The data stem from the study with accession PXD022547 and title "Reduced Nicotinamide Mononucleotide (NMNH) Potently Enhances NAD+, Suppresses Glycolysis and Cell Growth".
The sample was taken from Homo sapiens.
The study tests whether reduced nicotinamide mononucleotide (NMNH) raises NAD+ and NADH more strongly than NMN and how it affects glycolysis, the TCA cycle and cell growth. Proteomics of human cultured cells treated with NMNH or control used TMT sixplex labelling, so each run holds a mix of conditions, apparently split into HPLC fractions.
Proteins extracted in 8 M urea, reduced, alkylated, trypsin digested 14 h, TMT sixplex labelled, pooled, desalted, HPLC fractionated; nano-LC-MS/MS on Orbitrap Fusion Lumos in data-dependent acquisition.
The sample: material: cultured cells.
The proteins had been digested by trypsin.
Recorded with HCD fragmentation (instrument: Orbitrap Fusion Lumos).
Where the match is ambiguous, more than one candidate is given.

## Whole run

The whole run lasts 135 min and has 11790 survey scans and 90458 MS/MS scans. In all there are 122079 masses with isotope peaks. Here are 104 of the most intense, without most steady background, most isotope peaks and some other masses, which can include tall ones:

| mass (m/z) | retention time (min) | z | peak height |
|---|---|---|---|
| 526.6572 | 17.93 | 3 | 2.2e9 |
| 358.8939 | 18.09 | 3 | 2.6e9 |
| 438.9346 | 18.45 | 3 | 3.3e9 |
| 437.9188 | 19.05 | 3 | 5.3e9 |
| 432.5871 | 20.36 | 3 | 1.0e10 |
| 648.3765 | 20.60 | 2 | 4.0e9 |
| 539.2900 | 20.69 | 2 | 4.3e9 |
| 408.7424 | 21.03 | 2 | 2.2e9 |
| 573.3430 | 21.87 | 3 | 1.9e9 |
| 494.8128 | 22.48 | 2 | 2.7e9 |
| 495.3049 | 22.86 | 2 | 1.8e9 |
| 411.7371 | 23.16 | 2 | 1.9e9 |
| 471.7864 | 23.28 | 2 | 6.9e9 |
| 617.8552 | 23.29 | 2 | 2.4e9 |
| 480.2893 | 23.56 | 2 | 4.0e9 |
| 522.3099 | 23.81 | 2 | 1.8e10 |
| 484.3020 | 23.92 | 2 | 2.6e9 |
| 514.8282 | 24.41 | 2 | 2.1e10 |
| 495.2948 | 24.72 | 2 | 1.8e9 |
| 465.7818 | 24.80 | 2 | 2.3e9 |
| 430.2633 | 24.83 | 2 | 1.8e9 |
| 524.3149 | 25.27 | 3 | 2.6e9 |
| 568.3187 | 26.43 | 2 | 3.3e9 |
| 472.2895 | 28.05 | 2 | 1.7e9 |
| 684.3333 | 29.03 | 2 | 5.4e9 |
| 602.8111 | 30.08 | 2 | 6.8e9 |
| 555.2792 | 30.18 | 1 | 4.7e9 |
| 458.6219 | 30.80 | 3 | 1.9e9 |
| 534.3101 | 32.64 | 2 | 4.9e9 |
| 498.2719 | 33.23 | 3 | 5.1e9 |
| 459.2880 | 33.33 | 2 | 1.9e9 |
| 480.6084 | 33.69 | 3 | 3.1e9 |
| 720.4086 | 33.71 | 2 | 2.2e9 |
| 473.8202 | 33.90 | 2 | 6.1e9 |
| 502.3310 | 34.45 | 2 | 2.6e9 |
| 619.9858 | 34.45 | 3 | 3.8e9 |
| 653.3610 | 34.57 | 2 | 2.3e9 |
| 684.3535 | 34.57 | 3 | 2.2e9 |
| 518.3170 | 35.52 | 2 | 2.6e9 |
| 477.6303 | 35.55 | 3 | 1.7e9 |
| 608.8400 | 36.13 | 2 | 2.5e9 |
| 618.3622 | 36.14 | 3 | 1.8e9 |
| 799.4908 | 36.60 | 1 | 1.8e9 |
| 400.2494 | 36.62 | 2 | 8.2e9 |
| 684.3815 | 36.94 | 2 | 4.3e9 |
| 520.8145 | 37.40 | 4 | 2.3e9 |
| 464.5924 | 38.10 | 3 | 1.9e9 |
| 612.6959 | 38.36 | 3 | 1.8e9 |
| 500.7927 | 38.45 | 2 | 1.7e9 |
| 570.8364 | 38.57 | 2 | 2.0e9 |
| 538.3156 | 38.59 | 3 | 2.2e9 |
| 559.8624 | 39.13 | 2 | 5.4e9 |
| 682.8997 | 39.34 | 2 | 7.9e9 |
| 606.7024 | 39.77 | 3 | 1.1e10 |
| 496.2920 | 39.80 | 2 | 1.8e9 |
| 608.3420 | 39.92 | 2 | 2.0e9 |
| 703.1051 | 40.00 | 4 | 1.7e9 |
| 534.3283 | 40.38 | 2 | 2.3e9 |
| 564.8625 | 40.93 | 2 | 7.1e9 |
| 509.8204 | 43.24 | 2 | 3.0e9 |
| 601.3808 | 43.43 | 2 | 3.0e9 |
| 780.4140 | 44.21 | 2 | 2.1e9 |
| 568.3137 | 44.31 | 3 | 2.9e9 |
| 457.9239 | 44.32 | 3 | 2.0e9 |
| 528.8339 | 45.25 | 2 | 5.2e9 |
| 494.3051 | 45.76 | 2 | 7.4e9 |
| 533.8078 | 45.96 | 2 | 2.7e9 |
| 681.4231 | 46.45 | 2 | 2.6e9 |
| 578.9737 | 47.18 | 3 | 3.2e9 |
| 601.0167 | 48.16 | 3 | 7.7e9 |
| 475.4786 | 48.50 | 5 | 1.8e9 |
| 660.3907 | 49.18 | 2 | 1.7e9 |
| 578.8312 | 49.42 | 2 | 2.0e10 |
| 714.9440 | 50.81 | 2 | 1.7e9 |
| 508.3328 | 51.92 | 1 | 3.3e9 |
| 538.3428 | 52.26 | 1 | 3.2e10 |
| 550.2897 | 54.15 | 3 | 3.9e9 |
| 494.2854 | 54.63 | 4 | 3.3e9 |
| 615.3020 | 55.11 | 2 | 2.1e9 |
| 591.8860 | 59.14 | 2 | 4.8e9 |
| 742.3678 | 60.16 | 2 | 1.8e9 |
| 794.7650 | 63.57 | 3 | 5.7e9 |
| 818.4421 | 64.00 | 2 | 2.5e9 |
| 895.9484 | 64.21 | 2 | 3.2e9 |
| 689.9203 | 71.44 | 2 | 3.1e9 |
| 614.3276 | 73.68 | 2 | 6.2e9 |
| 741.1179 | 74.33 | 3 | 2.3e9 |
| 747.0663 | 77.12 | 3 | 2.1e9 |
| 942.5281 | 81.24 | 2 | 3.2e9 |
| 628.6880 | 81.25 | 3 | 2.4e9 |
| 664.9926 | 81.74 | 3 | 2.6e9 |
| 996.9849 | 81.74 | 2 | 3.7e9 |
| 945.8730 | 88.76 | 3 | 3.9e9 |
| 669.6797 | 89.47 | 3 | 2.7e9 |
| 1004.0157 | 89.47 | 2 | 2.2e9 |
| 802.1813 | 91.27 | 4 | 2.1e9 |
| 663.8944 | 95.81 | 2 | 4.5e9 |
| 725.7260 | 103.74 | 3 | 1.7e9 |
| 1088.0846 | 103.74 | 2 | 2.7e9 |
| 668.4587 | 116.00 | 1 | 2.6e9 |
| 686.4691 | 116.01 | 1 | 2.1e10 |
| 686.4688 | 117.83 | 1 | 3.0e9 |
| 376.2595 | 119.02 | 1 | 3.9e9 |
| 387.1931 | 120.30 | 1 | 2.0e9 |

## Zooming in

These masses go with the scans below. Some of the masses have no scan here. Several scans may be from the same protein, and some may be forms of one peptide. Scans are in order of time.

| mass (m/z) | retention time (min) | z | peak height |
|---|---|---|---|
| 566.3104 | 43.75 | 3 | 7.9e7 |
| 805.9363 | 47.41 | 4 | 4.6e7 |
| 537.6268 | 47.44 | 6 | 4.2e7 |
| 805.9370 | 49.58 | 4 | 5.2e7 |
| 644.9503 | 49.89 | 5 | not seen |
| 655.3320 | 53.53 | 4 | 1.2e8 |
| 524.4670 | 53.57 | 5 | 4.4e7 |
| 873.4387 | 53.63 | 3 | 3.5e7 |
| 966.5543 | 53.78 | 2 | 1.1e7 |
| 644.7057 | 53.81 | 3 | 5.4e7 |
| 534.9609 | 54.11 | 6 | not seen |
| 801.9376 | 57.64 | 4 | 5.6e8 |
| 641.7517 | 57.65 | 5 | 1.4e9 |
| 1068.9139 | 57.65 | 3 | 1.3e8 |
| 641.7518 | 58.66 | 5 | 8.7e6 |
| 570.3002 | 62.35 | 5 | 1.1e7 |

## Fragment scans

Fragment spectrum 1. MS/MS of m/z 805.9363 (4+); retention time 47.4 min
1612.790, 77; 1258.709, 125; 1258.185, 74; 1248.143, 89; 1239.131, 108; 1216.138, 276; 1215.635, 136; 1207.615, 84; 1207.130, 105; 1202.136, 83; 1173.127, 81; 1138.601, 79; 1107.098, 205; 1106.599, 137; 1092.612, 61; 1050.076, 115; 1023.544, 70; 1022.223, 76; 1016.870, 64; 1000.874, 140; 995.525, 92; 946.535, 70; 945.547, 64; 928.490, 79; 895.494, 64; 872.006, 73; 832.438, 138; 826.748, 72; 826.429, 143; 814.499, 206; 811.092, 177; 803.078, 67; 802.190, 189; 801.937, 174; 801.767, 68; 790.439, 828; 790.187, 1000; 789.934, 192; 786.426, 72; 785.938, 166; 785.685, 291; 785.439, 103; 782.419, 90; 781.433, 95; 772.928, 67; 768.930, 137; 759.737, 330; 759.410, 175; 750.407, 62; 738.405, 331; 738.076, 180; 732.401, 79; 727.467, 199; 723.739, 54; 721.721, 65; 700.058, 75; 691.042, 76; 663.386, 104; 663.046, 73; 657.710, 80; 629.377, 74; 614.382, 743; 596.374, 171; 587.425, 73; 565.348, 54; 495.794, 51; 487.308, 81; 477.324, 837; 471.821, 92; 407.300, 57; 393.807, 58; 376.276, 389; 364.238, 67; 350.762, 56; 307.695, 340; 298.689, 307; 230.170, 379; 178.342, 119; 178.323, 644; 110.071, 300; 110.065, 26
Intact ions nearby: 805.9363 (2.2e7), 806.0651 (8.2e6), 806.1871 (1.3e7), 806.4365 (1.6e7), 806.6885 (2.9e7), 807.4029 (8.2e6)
Suggested sequence: [TMT6plex]-K[TMT6plex]LLEGEESRLESGM[Oxidation]QNMSIHTK[TMT6plex]
Assignment confidence: very high, 98%
Alternatives: none close
From: Keratin, type II cytoskeletal 8 (KRT8, P05787) (or a close relative)
Annotation:
- 110.071: imm(H)
- 230.170: tag ion
- 298.689: y3-H2O++
- 307.695: y3++
- 350.762: b2++
- 364.238: y4++
- 376.276: y1+
- 407.300: b3++
- 471.821: b4++
- 477.324: y2+
- 587.425: b1+
- 596.374: y3-H2O+
- 614.382: y3+
- 629.377: b7++
- 727.467: y4+
- 759.410: b16+++
- 789.934: precursor-CH4SO++++
- 803.078: b17+++
- 814.499: y5+
- 872.006: b11++
- 945.547: y6+
- 1138.601: b16++
- 1239.131: b18-NH3++

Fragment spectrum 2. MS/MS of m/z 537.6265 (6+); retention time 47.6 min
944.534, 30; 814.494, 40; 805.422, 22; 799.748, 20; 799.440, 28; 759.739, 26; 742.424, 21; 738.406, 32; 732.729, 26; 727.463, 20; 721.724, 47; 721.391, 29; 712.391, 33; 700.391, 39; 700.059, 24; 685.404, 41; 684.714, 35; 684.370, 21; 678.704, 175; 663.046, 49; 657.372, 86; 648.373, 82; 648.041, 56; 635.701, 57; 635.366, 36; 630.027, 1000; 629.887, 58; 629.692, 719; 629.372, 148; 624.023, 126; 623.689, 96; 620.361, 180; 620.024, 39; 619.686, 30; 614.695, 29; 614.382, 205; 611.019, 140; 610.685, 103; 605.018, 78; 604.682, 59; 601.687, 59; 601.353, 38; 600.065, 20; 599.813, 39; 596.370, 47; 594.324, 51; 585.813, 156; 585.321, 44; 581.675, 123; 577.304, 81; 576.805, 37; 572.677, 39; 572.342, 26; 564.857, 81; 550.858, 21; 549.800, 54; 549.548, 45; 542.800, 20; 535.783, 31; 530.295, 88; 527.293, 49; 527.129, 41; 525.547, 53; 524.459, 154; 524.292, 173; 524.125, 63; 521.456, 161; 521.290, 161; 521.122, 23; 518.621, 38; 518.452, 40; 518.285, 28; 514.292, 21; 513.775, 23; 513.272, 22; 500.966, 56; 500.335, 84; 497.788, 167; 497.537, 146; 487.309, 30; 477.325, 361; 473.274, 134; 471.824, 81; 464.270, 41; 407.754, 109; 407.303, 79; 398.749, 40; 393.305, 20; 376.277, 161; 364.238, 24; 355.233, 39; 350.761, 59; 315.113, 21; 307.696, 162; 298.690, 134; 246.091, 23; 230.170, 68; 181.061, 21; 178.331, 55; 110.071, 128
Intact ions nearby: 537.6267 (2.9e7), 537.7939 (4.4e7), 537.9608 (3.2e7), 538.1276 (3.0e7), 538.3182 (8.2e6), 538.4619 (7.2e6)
Same neutral mass as scan 1, in a different charge state and at about the same time. The peaks in common include scan 1's b7++, y1+, y2+, y3+, y3++, y4+, y4++ and y5+.
Suggested sequence: [TMT6plex]-K[TMT6plex]LLEGEESRLESGM[Oxidation]QNMSIHTK[TMT6plex]
Assignment confidence: moderate, 80%
Alternatives: [TMT6plex]-K[TMT6plex]LLEGEESRLESGMQNM[Oxidation]SIHTK[TMT6plex] (very low, 15%)
From: Keratin, type II cytoskeletal 8 (KRT8, P05787) (or a close relative)
Annotation (top candidate):
- 110.071: imm(H)
- 230.170: tag ion
- 246.091: internal NM
- 298.690: y3-H2O++
- 307.696: y3++
- 350.761: b2++
- 355.233: y4-H2O++
- 364.238: y4++
- 376.277: y1+
- 398.749: y5-H2O++
- 407.303: b3++
- 407.754: y5++
- 464.270: y6-H2O++
- 471.824: b4++
- 473.274: y6++
- 477.325: y2+
- 500.335: b5++
- 500.966: b9+++
- 521.290: y7-H2O++
- 530.295: y7++
- 564.857: b6++
- 581.675: b11+++
- 585.321: y8-H2O++
- 585.813: y8-NH3++
- 594.324: y8++
- 596.370: y3-H2O+
- 610.685: b12+++
- 611.019: b12+++ isotope
- 614.382: y3+
- 629.372: b7++
- 629.692: b13+++
- 630.027: b13+++ isotope
- 678.704: b14+++
- 721.391: b15+++
- 721.724: b15+++ isotope
- 727.463: y4+
- 742.424: b9-NH3++
- 814.494: y5+

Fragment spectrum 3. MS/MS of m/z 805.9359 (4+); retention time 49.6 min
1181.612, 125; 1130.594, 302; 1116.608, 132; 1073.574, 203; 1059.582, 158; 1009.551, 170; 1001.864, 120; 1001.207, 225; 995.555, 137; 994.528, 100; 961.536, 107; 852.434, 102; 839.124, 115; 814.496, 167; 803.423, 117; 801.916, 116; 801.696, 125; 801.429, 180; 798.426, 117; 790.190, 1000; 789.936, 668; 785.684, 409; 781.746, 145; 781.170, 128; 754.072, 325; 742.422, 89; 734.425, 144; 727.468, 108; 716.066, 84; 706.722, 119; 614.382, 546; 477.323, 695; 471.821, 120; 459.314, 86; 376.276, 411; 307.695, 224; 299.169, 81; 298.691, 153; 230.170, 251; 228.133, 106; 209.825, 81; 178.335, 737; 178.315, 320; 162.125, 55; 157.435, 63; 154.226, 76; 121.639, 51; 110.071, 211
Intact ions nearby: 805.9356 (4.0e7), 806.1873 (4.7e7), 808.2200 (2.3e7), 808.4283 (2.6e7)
The same precursor as scan 1, but 2 min later. A modification may sit on another residue here, which would move the fragments between the two sites. Recurring here: that scan's b4++, y1+, y2+, y3+, y3++, y4+ and y5+.
Suggested sequence: [TMT6plex]-K[TMT6plex]LLEGEESRLESGMQNM[Oxidation]SIHTK[TMT6plex]
Assignment confidence: high, 85%
Alternatives: none close
From: Keratin, type II cytoskeletal 8 (KRT8, P05787) (or a close relative)
Annotation:
- 110.071: imm(H)
- 230.170: tag ion
- 298.691: y3-H2O++
- 307.695: y3++
- 376.276: y1+
- 459.314: y2-H2O+
- 471.821: b4++
- 477.323: y2+
- 614.382: y3+
- 716.066: b15+++
- 727.468: y4+
- 742.422: b9-NH3++
- 754.072: b16+++
- 789.936: precursor-CH4SO++++
- 790.190: precursor-CH4SO++++ isotope
- 801.429: precursor-H2O++++
- 814.496: y5+
- 961.536: y6+
- 1009.551: b14++
- 1073.574: b15++
- 1130.594: b16++

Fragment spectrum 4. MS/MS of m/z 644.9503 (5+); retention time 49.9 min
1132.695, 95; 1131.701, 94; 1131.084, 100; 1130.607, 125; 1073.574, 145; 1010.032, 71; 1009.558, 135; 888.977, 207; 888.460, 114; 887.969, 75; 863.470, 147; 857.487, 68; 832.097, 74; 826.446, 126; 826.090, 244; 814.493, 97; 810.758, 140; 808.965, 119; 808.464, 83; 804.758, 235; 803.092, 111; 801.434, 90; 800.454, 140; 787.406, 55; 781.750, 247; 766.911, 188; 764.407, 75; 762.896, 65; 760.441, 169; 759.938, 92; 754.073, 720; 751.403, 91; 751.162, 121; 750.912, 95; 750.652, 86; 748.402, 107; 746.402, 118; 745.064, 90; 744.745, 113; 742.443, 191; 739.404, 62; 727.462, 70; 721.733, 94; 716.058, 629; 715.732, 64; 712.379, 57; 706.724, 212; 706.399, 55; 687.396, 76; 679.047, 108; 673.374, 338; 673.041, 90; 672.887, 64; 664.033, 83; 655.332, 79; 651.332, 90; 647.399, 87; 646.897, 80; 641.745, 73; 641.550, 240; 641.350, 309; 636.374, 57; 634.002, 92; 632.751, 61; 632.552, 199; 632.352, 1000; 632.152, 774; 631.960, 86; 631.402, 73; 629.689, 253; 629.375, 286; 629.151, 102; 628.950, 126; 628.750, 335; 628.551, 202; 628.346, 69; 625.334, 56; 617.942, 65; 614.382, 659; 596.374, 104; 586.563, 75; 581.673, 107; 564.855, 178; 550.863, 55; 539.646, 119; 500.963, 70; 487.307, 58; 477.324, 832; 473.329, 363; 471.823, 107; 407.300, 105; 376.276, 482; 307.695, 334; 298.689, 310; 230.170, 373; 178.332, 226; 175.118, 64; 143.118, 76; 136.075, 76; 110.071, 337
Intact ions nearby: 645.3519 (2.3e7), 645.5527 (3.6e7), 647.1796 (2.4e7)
Same neutral mass as scan 3, at another charge and at about the same time. The peaks in common include that scan's b16++, b16+++, y1+, y2+, y3+, y3++, y4+ and y5+.
Suggested sequence: [TMT6plex]-K[TMT6plex]LLEGEESRLESGMQNM[Oxidation]SIHTK[TMT6plex]
Assignment confidence: very high, 99%
Alternatives: none close
From: Keratin, type II cytoskeletal 8 (KRT8, P05787) (or a close relative)
Annotation:
- 110.071: imm(H)
- 230.170: tag ion
- 298.689: y3-H2O++
- 307.695: y3++
- 376.276: y1+
- 407.300: b3++
- 471.823: b4++
- 477.324: y2+
- 500.963: b9+++
- 564.855: b6++
- 581.673: b11+++
- 596.374: y3-H2O+
- 614.382: y3+
- 629.375: b7++
- 629.689: b13+++
- 632.152: precursor-CH4SO^5
- 632.352: precursor-CH4SO^5 isotope
- 632.552: precursor-CH4SO^5 2nd isotope
- 632.751: precursor-CH4SO^5 3rd isotope
- 641.350: precursor-H2O^5
- 641.550: precursor-NH3^5
- 641.745: precursor-NH3^5 isotope
- 655.332: y15+++
- 672.887: b8++
- 673.374: b14+++
- 716.058: b15+++
- 727.462: y4+
- 742.443: b9-NH3++
- 754.073: b16+++
- 803.092: b17+++
- 814.493: y5+
- 832.097: b18+++
- 1009.558: b14++
- 1073.574: b15++
- 1130.607: b16++

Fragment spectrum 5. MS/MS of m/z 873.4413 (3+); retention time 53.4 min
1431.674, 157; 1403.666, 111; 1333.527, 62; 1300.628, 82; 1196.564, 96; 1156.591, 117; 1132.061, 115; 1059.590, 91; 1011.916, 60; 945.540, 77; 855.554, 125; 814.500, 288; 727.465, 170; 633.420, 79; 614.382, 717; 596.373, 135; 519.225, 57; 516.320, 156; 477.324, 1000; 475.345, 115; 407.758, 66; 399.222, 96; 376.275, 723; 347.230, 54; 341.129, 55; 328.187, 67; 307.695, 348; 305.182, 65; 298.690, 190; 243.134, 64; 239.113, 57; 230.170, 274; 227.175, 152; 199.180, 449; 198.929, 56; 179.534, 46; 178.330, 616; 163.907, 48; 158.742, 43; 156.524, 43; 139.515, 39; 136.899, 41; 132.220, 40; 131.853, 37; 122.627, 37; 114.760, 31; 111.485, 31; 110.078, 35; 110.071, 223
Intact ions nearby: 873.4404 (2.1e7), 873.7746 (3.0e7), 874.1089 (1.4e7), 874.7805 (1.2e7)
Against scan 3, the neutral mass is about 602.41 Da lighter. The peaks in common include that scan's y1+, y2+, y3+, y3++, y4+ and y5+.
Suggested sequence: LLEGEESRLESGMQNMSIHTK[TMT6plex]
Assignment confidence: very high, 99%
Alternatives: none close
From: Keratin, type II cytoskeletal 8 (KRT8, P05787) (or a close relative)
Annotation:
- 110.071: imm(H)
- 199.180: a2+
- 227.175: b2+
- 230.170: tag ion
- 239.113: internal HT
- 243.134: internal LE
- 298.690: y3-H2O++
- 307.695: y3++
- 376.275: y1+
- 407.758: y5++
- 477.324: y2+
- 596.373: y3-H2O+
- 614.382: y3+
- 727.465: y4+
- 814.500: y5+
- 945.540: y6+
- 1059.590: y7+
- 1132.061: y18++
- 1156.591: b10+
- 1196.564: y19++
- 1300.628: b12+
- 1431.674: b13+

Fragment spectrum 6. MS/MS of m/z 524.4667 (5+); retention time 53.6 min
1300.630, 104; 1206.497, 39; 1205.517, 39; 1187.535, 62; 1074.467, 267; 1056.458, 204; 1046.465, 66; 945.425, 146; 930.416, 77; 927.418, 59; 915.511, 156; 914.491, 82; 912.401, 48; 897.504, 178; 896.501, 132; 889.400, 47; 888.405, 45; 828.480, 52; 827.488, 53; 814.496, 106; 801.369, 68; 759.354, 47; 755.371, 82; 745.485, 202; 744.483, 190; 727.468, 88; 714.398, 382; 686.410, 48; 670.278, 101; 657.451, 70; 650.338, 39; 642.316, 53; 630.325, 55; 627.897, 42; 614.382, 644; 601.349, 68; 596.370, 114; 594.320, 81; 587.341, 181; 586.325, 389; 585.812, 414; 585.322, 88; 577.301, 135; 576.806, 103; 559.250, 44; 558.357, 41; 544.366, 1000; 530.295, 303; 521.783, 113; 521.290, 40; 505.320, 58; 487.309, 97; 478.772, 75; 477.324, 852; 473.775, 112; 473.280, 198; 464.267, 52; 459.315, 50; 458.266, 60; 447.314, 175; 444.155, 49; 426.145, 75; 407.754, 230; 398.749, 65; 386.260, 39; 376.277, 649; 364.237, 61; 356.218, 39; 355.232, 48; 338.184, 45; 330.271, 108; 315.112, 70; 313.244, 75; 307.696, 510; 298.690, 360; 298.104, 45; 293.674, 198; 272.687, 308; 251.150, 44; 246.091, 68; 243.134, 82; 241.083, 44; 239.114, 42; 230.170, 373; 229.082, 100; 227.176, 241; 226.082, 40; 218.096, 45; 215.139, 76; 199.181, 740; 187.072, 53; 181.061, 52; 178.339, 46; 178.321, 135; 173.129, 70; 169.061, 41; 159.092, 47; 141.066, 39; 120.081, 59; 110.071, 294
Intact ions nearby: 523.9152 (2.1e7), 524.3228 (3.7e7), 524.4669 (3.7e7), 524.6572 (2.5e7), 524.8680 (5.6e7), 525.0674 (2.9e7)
The same neutral mass as scan 5, at another charge and at about the same time. Shared peaks include that scan's b12+, y1+, y2+, y3+, y3++, y4+, y5+ and y5++.
Suggested sequence: LLEGEESRLESGMQNMSIHTK[TMT6plex]
Assignment confidence: very high, 99%
Alternatives: none close
From: Keratin, type II cytoskeletal 8 (KRT8, P05787) (or a close relative)
Annotation:
- 110.071: imm(H)
- 169.061: internal EG-H2O
- 187.072: internal EG
- 199.181: a2+
- 215.139: internal LE-CO
- 218.096: internal NM-CO
- 227.176: b2+
- 230.170: tag ion
- 239.114: internal HT
- 243.134: internal LE
- 246.091: internal NM
- 251.150: internal IH
- 298.690: y3-H2O++
- 307.696: y3++
- 338.184: internal SIH
- 355.232: y4-H2O++
- 356.218: b3+
- 364.237: y4++
- 376.277: y1+
- 398.749: y5-H2O++
- 407.754: y5++
- 459.315: y2-H2O+
- 464.267: y6-H2O++
- 477.324: y2+
- 521.290: y7-H2O++
- 521.783: y7-NH3++
- 530.295: y7++
- 585.322: y8-H2O++
- 585.812: y8-NH3++
- 594.320: y8++
- 596.370: y3-H2O+
- 614.382: y3+
- 642.316: b12-NH3++
- 727.468: y4+
- 814.496: y5+
- 1300.630: b12+

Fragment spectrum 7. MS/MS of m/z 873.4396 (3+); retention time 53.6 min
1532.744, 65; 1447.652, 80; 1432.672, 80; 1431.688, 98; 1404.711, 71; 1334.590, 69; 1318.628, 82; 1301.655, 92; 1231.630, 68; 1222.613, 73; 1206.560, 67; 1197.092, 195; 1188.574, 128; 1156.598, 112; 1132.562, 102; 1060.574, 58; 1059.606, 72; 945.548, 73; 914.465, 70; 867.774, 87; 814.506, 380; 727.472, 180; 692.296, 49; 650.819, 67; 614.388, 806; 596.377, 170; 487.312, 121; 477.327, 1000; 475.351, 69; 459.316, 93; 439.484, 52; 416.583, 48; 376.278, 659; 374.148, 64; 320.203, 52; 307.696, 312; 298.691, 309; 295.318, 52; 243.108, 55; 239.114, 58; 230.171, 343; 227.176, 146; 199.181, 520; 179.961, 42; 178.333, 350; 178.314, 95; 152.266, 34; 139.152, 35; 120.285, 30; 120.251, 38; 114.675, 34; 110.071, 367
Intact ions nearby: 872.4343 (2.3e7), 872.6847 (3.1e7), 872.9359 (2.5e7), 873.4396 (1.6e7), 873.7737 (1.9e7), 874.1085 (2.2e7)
Same neutral mass as scan 6, at another charge and at about the same time. Shared peaks include that scan's b2+, y1+, y2+, y3+, y3++, y4+ and y5+.
Suggested sequence: LLEGEESRLESGMQNMSIHTK[TMT6plex]
Assignment confidence: very high, 99%
Alternatives: none close
From: Keratin, type II cytoskeletal 8 (KRT8, P05787) (or a close relative)
Annotation:
- 110.071: imm(H)
- 199.181: a2+
- 227.176: b2+
- 230.171: tag ion
- 239.114: internal HT
- 298.691: y3-H2O++
- 307.696: y3++
- 376.278: y1+
- 459.316: y2-H2O+
- 477.327: y2+
- 596.377: y3-H2O+
- 614.388: y3+
- 727.472: y4+
- 814.506: y5+
- 867.774: precursor-NH3+++
- 914.465: b8+
- 945.548: y6+
- 1156.598: b10+
- 1301.655: y9-NH3+
- 1431.688: b13+

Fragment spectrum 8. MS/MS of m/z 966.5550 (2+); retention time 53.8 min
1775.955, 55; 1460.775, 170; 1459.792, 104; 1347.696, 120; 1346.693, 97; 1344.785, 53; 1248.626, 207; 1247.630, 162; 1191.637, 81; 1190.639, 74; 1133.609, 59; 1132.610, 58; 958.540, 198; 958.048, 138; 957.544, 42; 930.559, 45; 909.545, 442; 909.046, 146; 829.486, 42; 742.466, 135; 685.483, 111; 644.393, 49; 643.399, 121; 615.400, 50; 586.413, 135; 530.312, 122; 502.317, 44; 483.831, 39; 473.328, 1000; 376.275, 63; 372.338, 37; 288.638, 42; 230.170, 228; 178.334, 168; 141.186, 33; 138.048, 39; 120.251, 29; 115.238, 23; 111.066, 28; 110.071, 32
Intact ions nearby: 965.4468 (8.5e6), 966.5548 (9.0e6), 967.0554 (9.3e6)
Suggested sequence: DGK[TMT6plex]LVSESSDVLPK[TMT6plex]
Assignment confidence: very high, 99%
Alternatives: none close
From: Keratin, type II cytoskeletal 8 (KRT8, P05787) (or a close relative)
Annotation:
- 230.170: tag ion
- 376.275: y1+
- 473.328: y2+
- 502.317: a3+
- 530.312: b3+
- 586.413: y3+
- 615.400: a4+
- 643.399: b4+
- 685.483: y4+
- 742.466: b5+
- 829.486: b6+
- 909.046: y13++
- 957.544: precursor-H2O++
- 958.048: precursor-NH3++
- 958.540: b7+
- 1132.610: b9+
- 1133.609: b9+ isotope
- 1190.639: y9+
- 1191.637: y9+ isotope
- 1247.630: b10+
- 1248.626: b10+ isotope
- 1346.693: b11+
- 1347.696: b11+ isotope
- 1459.792: b12+

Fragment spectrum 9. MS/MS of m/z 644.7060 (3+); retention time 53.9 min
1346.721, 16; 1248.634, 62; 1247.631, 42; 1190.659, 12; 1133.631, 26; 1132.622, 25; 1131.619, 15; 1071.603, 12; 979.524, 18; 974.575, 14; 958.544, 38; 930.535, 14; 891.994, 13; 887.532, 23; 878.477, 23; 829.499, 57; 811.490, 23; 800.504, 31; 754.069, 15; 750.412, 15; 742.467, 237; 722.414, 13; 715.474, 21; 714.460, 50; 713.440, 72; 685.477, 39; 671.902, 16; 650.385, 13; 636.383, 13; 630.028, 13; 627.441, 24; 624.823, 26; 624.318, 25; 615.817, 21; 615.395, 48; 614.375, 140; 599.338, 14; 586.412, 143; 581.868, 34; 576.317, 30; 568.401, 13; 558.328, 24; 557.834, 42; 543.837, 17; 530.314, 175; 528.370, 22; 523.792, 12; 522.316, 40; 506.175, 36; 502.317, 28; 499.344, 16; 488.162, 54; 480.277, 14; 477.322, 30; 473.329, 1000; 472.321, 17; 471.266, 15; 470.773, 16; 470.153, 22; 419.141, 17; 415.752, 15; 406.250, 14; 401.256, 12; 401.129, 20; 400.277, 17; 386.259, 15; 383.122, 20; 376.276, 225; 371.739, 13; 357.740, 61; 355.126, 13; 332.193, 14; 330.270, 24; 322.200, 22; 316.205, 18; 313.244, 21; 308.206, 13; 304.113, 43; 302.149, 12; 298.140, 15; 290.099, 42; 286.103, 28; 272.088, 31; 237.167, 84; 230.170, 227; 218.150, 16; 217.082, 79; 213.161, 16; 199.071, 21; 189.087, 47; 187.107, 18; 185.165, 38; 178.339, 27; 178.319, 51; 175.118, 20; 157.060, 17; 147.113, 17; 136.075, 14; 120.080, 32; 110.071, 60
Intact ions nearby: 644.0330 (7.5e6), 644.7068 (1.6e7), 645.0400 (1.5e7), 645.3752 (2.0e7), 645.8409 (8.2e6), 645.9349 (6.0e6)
Same neutral mass as scan 8, in a different charge state and at about the same time. The peaks in common include that scan's b9+, b10+, b11+, y1+, y2+, y3+, y4+ and y9+.
Suggested sequence: DGK[TMT6plex]LVSESSDVLPK[TMT6plex]
Assignment confidence: very high, 99%
Alternatives: none close
From: Keratin, type II cytoskeletal 8 (KRT8, P05787) (or a close relative)
Annotation:
- 185.165: internal LV-CO
- 187.107: internal VS
- 189.087: internal SE-CO
- 199.071: internal SE-H2O
- 213.161: internal LV
- 217.082: internal SE
- 230.170: tag ion
- 237.167: y2++
- 272.088: internal SSD-H2O
- 286.103: internal SES-H2O
- 290.099: internal SSD
- 304.113: internal SES
- 322.200: b4++
- 371.739: b5++
- 376.276: y1+
- 406.250: b6-H2O++
- 419.141: internal ESSD
- 470.773: b7-H2O++
- 471.266: b7-NH3++
- 473.329: y2+
- 502.317: a3+
- 528.370: internal GK[TMT6plex]L
- 530.314: b3+
- 568.401: y3-H2O+
- 586.412: y3+
- 615.817: b10-NH3++
- 624.318: b10++
- 624.823: b10++ isotope
- 627.441: internal GK[TMT6plex]LV
- 685.477: y4+
- 742.467: b5+
- 800.504: y5+
- 811.490: b6-H2O+
- 829.499: b6+
- 887.532: y6+
- 958.544: b7+
- 974.575: y7+
- 1132.622: b9+
- 1133.631: b9+ isotope
- 1190.659: y9+
- 1247.631: b10+
- 1248.634: b10+ isotope
- 1346.721: b11+

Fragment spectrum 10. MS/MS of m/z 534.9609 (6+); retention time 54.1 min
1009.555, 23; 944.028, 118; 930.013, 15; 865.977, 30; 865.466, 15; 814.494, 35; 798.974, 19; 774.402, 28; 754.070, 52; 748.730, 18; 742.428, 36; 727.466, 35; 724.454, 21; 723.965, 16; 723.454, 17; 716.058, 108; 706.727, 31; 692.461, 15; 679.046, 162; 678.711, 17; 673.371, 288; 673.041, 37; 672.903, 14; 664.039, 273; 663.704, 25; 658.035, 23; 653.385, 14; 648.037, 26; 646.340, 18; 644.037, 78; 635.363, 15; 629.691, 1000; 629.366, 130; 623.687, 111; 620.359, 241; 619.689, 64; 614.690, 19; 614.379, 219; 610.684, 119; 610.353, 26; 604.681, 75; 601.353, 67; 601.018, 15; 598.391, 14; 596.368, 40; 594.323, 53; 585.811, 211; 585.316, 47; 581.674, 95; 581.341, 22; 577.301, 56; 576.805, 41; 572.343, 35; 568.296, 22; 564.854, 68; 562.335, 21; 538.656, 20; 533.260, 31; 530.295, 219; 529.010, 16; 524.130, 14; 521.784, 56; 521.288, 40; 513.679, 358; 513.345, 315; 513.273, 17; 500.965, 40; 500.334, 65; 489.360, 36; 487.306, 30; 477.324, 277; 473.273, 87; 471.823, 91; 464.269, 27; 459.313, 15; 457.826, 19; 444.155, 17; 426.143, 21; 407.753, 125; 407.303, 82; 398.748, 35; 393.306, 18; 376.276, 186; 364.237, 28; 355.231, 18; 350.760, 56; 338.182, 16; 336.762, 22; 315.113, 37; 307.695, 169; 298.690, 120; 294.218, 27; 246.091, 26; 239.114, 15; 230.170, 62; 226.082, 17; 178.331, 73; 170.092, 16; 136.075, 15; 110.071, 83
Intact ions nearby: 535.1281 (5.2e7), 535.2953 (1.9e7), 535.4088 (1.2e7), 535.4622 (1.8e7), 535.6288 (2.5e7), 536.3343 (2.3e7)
Compared with scan 3, the neutral mass is about 15.99 Da lighter. Recurring here: scan 3's b15+++, b16+++, y1+, y2+, y3+, y3++, y4+ and y5+.
Suggested sequence: [TMT6plex]-K[TMT6plex]LLEGEESRLESGMQNMSIHTK[TMT6plex]
Assignment confidence: very high, 99%
Alternatives: none close
From: Keratin, type II cytoskeletal 8 (KRT8, P05787) (or a close relative)
Annotation:
- 110.071: imm(H)
- 230.170: tag ion
- 239.114: internal HT
- 246.091: internal NM
- 294.218: b1++
- 298.690: y3-H2O++
- 307.695: y3++
- 338.182: internal SIH
- 350.760: b2++
- 355.231: y4-H2O++
- 364.237: y4++
- 376.276: y1+
- 398.748: y5-H2O++
- 407.303: b3++
- 407.753: y5++
- 459.313: y2-H2O+
- 464.269: y6-H2O++
- 471.823: b4++
- 473.273: y6++
- 477.324: y2+
- 500.334: b5++
- 500.965: b9+++
- 521.288: y7-H2O++
- 521.784: y7-NH3++
- 530.295: y7++
- 538.656: b10+++
- 564.854: b6++
- 581.674: b11+++
- 585.316: y8-H2O++
- 585.811: y8-NH3++
- 594.323: y8++
- 596.368: y3-H2O+
- 610.684: b12+++
- 614.379: y3+
- 629.691: b13+++
- 673.371: b14+++
- 716.058: b15+++
- 727.466: y4+
- 742.428: b9-NH3++
- 754.070: b16+++
- 798.974: b10-NH3++
- 814.494: y5+
- 944.028: b13++
- 1009.555: b14++

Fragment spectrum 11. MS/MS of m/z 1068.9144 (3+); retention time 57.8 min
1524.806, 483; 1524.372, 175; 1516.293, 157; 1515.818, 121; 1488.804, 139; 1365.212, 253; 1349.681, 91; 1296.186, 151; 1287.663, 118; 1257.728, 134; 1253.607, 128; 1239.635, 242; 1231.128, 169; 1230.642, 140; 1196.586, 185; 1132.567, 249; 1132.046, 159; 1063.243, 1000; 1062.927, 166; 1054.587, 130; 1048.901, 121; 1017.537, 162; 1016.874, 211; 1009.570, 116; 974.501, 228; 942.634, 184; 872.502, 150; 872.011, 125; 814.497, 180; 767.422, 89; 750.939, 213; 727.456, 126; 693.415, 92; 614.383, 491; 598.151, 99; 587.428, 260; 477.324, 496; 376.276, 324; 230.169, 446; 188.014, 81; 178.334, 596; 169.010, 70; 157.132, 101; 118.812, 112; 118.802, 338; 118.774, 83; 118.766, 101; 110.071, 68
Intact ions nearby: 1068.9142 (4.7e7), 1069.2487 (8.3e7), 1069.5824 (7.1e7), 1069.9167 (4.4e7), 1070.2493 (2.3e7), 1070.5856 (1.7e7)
The same neutral mass as scan 10, at another charge, but 4 min later. The peaks in common include that scan's b14++, y1+, y2+, y3+, y4+ and y5+.
Suggested sequence: [TMT6plex]-K[TMT6plex]LLEGEESRLESGMQNMSIHTK[TMT6plex]
Assignment confidence: very high, 99%
Alternatives: none close
From: Keratin, type II cytoskeletal 8 (KRT8, P05787) (or a close relative)
Annotation:
- 110.071: imm(H)
- 230.169: tag ion
- 376.276: y1+
- 477.324: y2+
- 587.428: b1+
- 614.383: y3+
- 727.456: y4+
- 750.939: b9++
- 814.497: y5+
- 872.011: b11++
- 942.634: b4+
- 974.501: y15++
- 1009.570: b14++
- 1062.927: precursor-H2O+++
- 1063.243: precursor-NH3+++
- 1132.046: y18++
- 1196.586: y19++
- 1230.642: b18-H2O++
- 1231.128: b18-NH3++
- 1239.635: b18++
- 1257.728: b7+
- 1287.663: b19-NH3++
- 1296.186: b19++

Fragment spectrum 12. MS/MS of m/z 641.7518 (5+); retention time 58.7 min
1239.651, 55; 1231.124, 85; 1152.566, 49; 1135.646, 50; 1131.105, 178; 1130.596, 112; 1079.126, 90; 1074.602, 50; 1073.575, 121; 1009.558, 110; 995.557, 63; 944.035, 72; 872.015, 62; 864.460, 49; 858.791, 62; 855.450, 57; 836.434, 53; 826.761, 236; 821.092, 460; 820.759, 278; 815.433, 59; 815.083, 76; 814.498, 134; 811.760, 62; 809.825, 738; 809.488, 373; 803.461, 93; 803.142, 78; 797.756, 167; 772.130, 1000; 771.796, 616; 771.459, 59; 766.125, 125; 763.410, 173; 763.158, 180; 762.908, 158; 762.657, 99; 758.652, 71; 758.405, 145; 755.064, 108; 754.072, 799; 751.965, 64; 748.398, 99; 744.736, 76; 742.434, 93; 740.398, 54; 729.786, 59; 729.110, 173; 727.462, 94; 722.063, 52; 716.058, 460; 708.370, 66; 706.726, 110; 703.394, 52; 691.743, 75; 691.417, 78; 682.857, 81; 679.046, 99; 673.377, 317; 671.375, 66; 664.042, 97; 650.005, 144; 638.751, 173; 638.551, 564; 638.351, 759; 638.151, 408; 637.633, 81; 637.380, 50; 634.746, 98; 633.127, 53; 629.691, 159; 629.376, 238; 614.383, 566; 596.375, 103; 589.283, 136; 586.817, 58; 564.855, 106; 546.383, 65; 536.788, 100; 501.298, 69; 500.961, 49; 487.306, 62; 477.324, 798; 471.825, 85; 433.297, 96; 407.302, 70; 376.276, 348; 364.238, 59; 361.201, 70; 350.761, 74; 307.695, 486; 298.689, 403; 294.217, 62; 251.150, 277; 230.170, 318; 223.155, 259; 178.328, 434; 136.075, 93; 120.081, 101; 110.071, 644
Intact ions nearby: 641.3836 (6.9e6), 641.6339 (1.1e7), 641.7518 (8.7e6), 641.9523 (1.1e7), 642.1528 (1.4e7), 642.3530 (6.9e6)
The same neutral mass as scan 10, at another charge, but 5 min later. The peaks in common include that scan's b16+++, y1+, y2+, y3+, y3++, y4+, y4++ and y5+.
Suggested sequence: [TMT6plex]-K[TMT6plex]LLEGEESRLESGMQNMSIHTK[TMT6plex]
Assignment confidence: very high, 99%
Alternatives: none close
From: Keratin, type II cytoskeletal 8 (KRT8, P05787) (or a close relative)
Annotation:
- 110.071: imm(H)
- 223.155: internal IH-CO
- 230.170: tag ion
- 251.150: internal IH
- 294.217: b1++
- 298.689: y3-H2O++
- 307.695: y3++
- 350.761: b2++
- 364.238: y4++
- 376.276: y1+
- 407.302: b3++
- 471.825: b4++
- 477.324: y2+
- 500.961: b9+++
- 501.298: b9+++ isotope
- 564.855: b6++
- 596.375: y3-H2O+
- 614.383: y3+
- 629.376: b7++
- 629.691: b13+++
- 638.151: precursor-H2O^5
- 638.351: precursor-NH3^5
- 638.551: precursor-NH3^5 isotope
- 638.751: precursor-NH3^5 2nd isotope
- 650.005: y15+++
- 673.377: b14+++
- 716.058: b15+++
- 727.462: y4+
- 742.434: b9-NH3++
- 754.072: b16+++
- 797.756: b17+++
- 814.498: y5+
- 826.761: b18+++
- 864.460: b19+++
- 872.015: b11++
- 944.035: b13++
- 1009.558: b14++
- 1073.575: b15++
- 1130.596: b16++
- 1131.105: b16++ isotope
- 1231.124: b18-NH3++
- 1239.651: b18++

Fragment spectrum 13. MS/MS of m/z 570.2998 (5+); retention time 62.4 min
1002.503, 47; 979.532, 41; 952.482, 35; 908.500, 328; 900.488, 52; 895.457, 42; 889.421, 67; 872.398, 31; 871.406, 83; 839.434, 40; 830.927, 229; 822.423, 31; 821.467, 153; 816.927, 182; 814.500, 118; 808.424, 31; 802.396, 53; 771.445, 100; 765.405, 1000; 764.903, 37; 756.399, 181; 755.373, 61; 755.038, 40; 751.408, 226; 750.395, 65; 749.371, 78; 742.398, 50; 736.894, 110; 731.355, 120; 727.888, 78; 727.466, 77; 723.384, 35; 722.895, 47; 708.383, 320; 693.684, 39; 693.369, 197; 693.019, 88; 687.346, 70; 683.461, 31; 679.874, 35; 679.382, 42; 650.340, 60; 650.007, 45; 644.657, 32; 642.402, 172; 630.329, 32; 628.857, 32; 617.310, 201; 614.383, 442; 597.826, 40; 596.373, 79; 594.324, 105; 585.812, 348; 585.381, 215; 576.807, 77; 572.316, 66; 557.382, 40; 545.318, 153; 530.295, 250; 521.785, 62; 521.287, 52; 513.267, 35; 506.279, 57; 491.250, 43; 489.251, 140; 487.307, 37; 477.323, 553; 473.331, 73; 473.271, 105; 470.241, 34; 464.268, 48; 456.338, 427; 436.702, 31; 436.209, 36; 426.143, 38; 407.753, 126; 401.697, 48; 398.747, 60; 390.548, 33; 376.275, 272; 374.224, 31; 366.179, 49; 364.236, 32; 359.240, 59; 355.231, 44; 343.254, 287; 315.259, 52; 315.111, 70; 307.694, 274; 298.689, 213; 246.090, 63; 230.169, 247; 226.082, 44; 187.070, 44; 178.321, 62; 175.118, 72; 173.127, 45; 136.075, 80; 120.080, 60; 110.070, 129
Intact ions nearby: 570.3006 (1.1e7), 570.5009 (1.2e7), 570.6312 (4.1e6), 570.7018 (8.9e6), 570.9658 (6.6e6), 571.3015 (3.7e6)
Compared with scan 5, the neutral mass is about 229.16 Da heavier. The peaks in common include that scan's y1+, y2+, y3+, y3++, y4+, y5+ and y5++. Moved by the same mass: scan 5's b2+ to 456.338.
Suggested sequence: [TMT6plex]-LLEGEESRLESGMQNMSIHTK[TMT6plex]
Assignment confidence: very high, 99%
Alternatives: none close
From: Keratin, type II cytoskeletal 8 (KRT8, P05787) (or a close relative)
Annotation:
- 110.070: imm(H)
- 187.070: internal EG
- 230.169: tag ion
- 246.090: internal NM
- 298.689: y3-H2O++
- 307.694: y3++
- 315.259: a1+
- 343.254: b1+
- 355.231: y4-H2O++
- 364.236: y4++
- 376.275: y1+
- 398.747: y5-H2O++
- 407.753: y5++
- 456.338: b2+
- 464.268: y6-H2O++
- 473.271: y6++
- 477.323: y2+
- 521.287: y7-H2O++
- 521.785: y7-NH3++
- 530.295: y7++
- 557.382: a3+
- 572.316: b8++
- 585.381: b3+
- 585.812: y8-NH3++
- 594.324: y8++
- 596.373: y3-H2O+
- 614.383: y3+
- 628.857: b9++
- 642.402: b4+
- 650.007: y15+++
- 650.340: y15+++ isotope
- 693.019: y16+++
- 727.466: y4+
- 727.888: b11-H2O++
- 736.894: b11++
- 755.038: y18+++
- 755.373: y18+++ isotope
- 756.399: b12-H2O++
- 765.405: b12++
- 771.445: b5+
- 814.500: y5+
- 830.927: b13++
- 900.488: b6+

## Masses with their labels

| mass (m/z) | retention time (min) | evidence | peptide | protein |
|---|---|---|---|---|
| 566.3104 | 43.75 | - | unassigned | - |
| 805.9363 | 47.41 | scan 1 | [TMT6plex]-K[TMT6plex]LLEGEESRLESGM[Oxidation]QNMSIHTK[TMT6plex] | KRT8 (or a close relative) |
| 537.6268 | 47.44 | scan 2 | [TMT6plex]-K[TMT6plex]LLEGEESRLESGM[Oxidation]QNMSIHTK[TMT6plex] (site uncertain) | KRT8 (or a close relative) |
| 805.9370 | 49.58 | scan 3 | [TMT6plex]-K[TMT6plex]LLEGEESRLESGMQNM[Oxidation]SIHTK[TMT6plex] | KRT8 (or a close relative) |
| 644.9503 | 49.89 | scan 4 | [TMT6plex]-K[TMT6plex]LLEGEESRLESGMQNM[Oxidation]SIHTK[TMT6plex] | KRT8 (or a close relative) |
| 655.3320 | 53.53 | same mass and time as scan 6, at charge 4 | LLEGEESRLESGMQNMSIHTK[TMT6plex] | KRT8 (or a close relative) |
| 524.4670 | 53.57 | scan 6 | LLEGEESRLESGMQNMSIHTK[TMT6plex] | KRT8 (or a close relative) |
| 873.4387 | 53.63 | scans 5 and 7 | LLEGEESRLESGMQNMSIHTK[TMT6plex] | KRT8 (or a close relative) |
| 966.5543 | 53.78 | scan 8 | DGK[TMT6plex]LVSESSDVLPK[TMT6plex] | KRT8 (or a close relative) |
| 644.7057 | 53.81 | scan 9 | DGK[TMT6plex]LVSESSDVLPK[TMT6plex] | KRT8 (or a close relative) |
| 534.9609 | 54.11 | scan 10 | [TMT6plex]-K[TMT6plex]LLEGEESRLESGMQNMSIHTK[TMT6plex] | KRT8 (or a close relative) |
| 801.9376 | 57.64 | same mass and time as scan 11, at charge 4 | [TMT6plex]-K[TMT6plex]LLEGEESRLESGMQNMSIHTK[TMT6plex] | KRT8 (or a close relative) |
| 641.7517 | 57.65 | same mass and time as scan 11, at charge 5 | [TMT6plex]-K[TMT6plex]LLEGEESRLESGMQNMSIHTK[TMT6plex] | KRT8 (or a close relative) |
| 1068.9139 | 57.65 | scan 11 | [TMT6plex]-K[TMT6plex]LLEGEESRLESGMQNMSIHTK[TMT6plex] | KRT8 (or a close relative) |
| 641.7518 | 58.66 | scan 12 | [TMT6plex]-K[TMT6plex]LLEGEESRLESGMQNMSIHTK[TMT6plex] | KRT8 (or a close relative) |
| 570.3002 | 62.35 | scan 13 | [TMT6plex]-LLEGEESRLESGMQNMSIHTK[TMT6plex] | KRT8 (or a close relative) |

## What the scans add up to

- Scans 1, 2, 3, 4, 5, 6, 7, 8, 9, 10, 11, 12 and 13: 3 peptides of Keratin, type II cytoskeletal 8 (KRT8, P05787). These scans cover residues 393-414 and 470-483 of its 483 residues.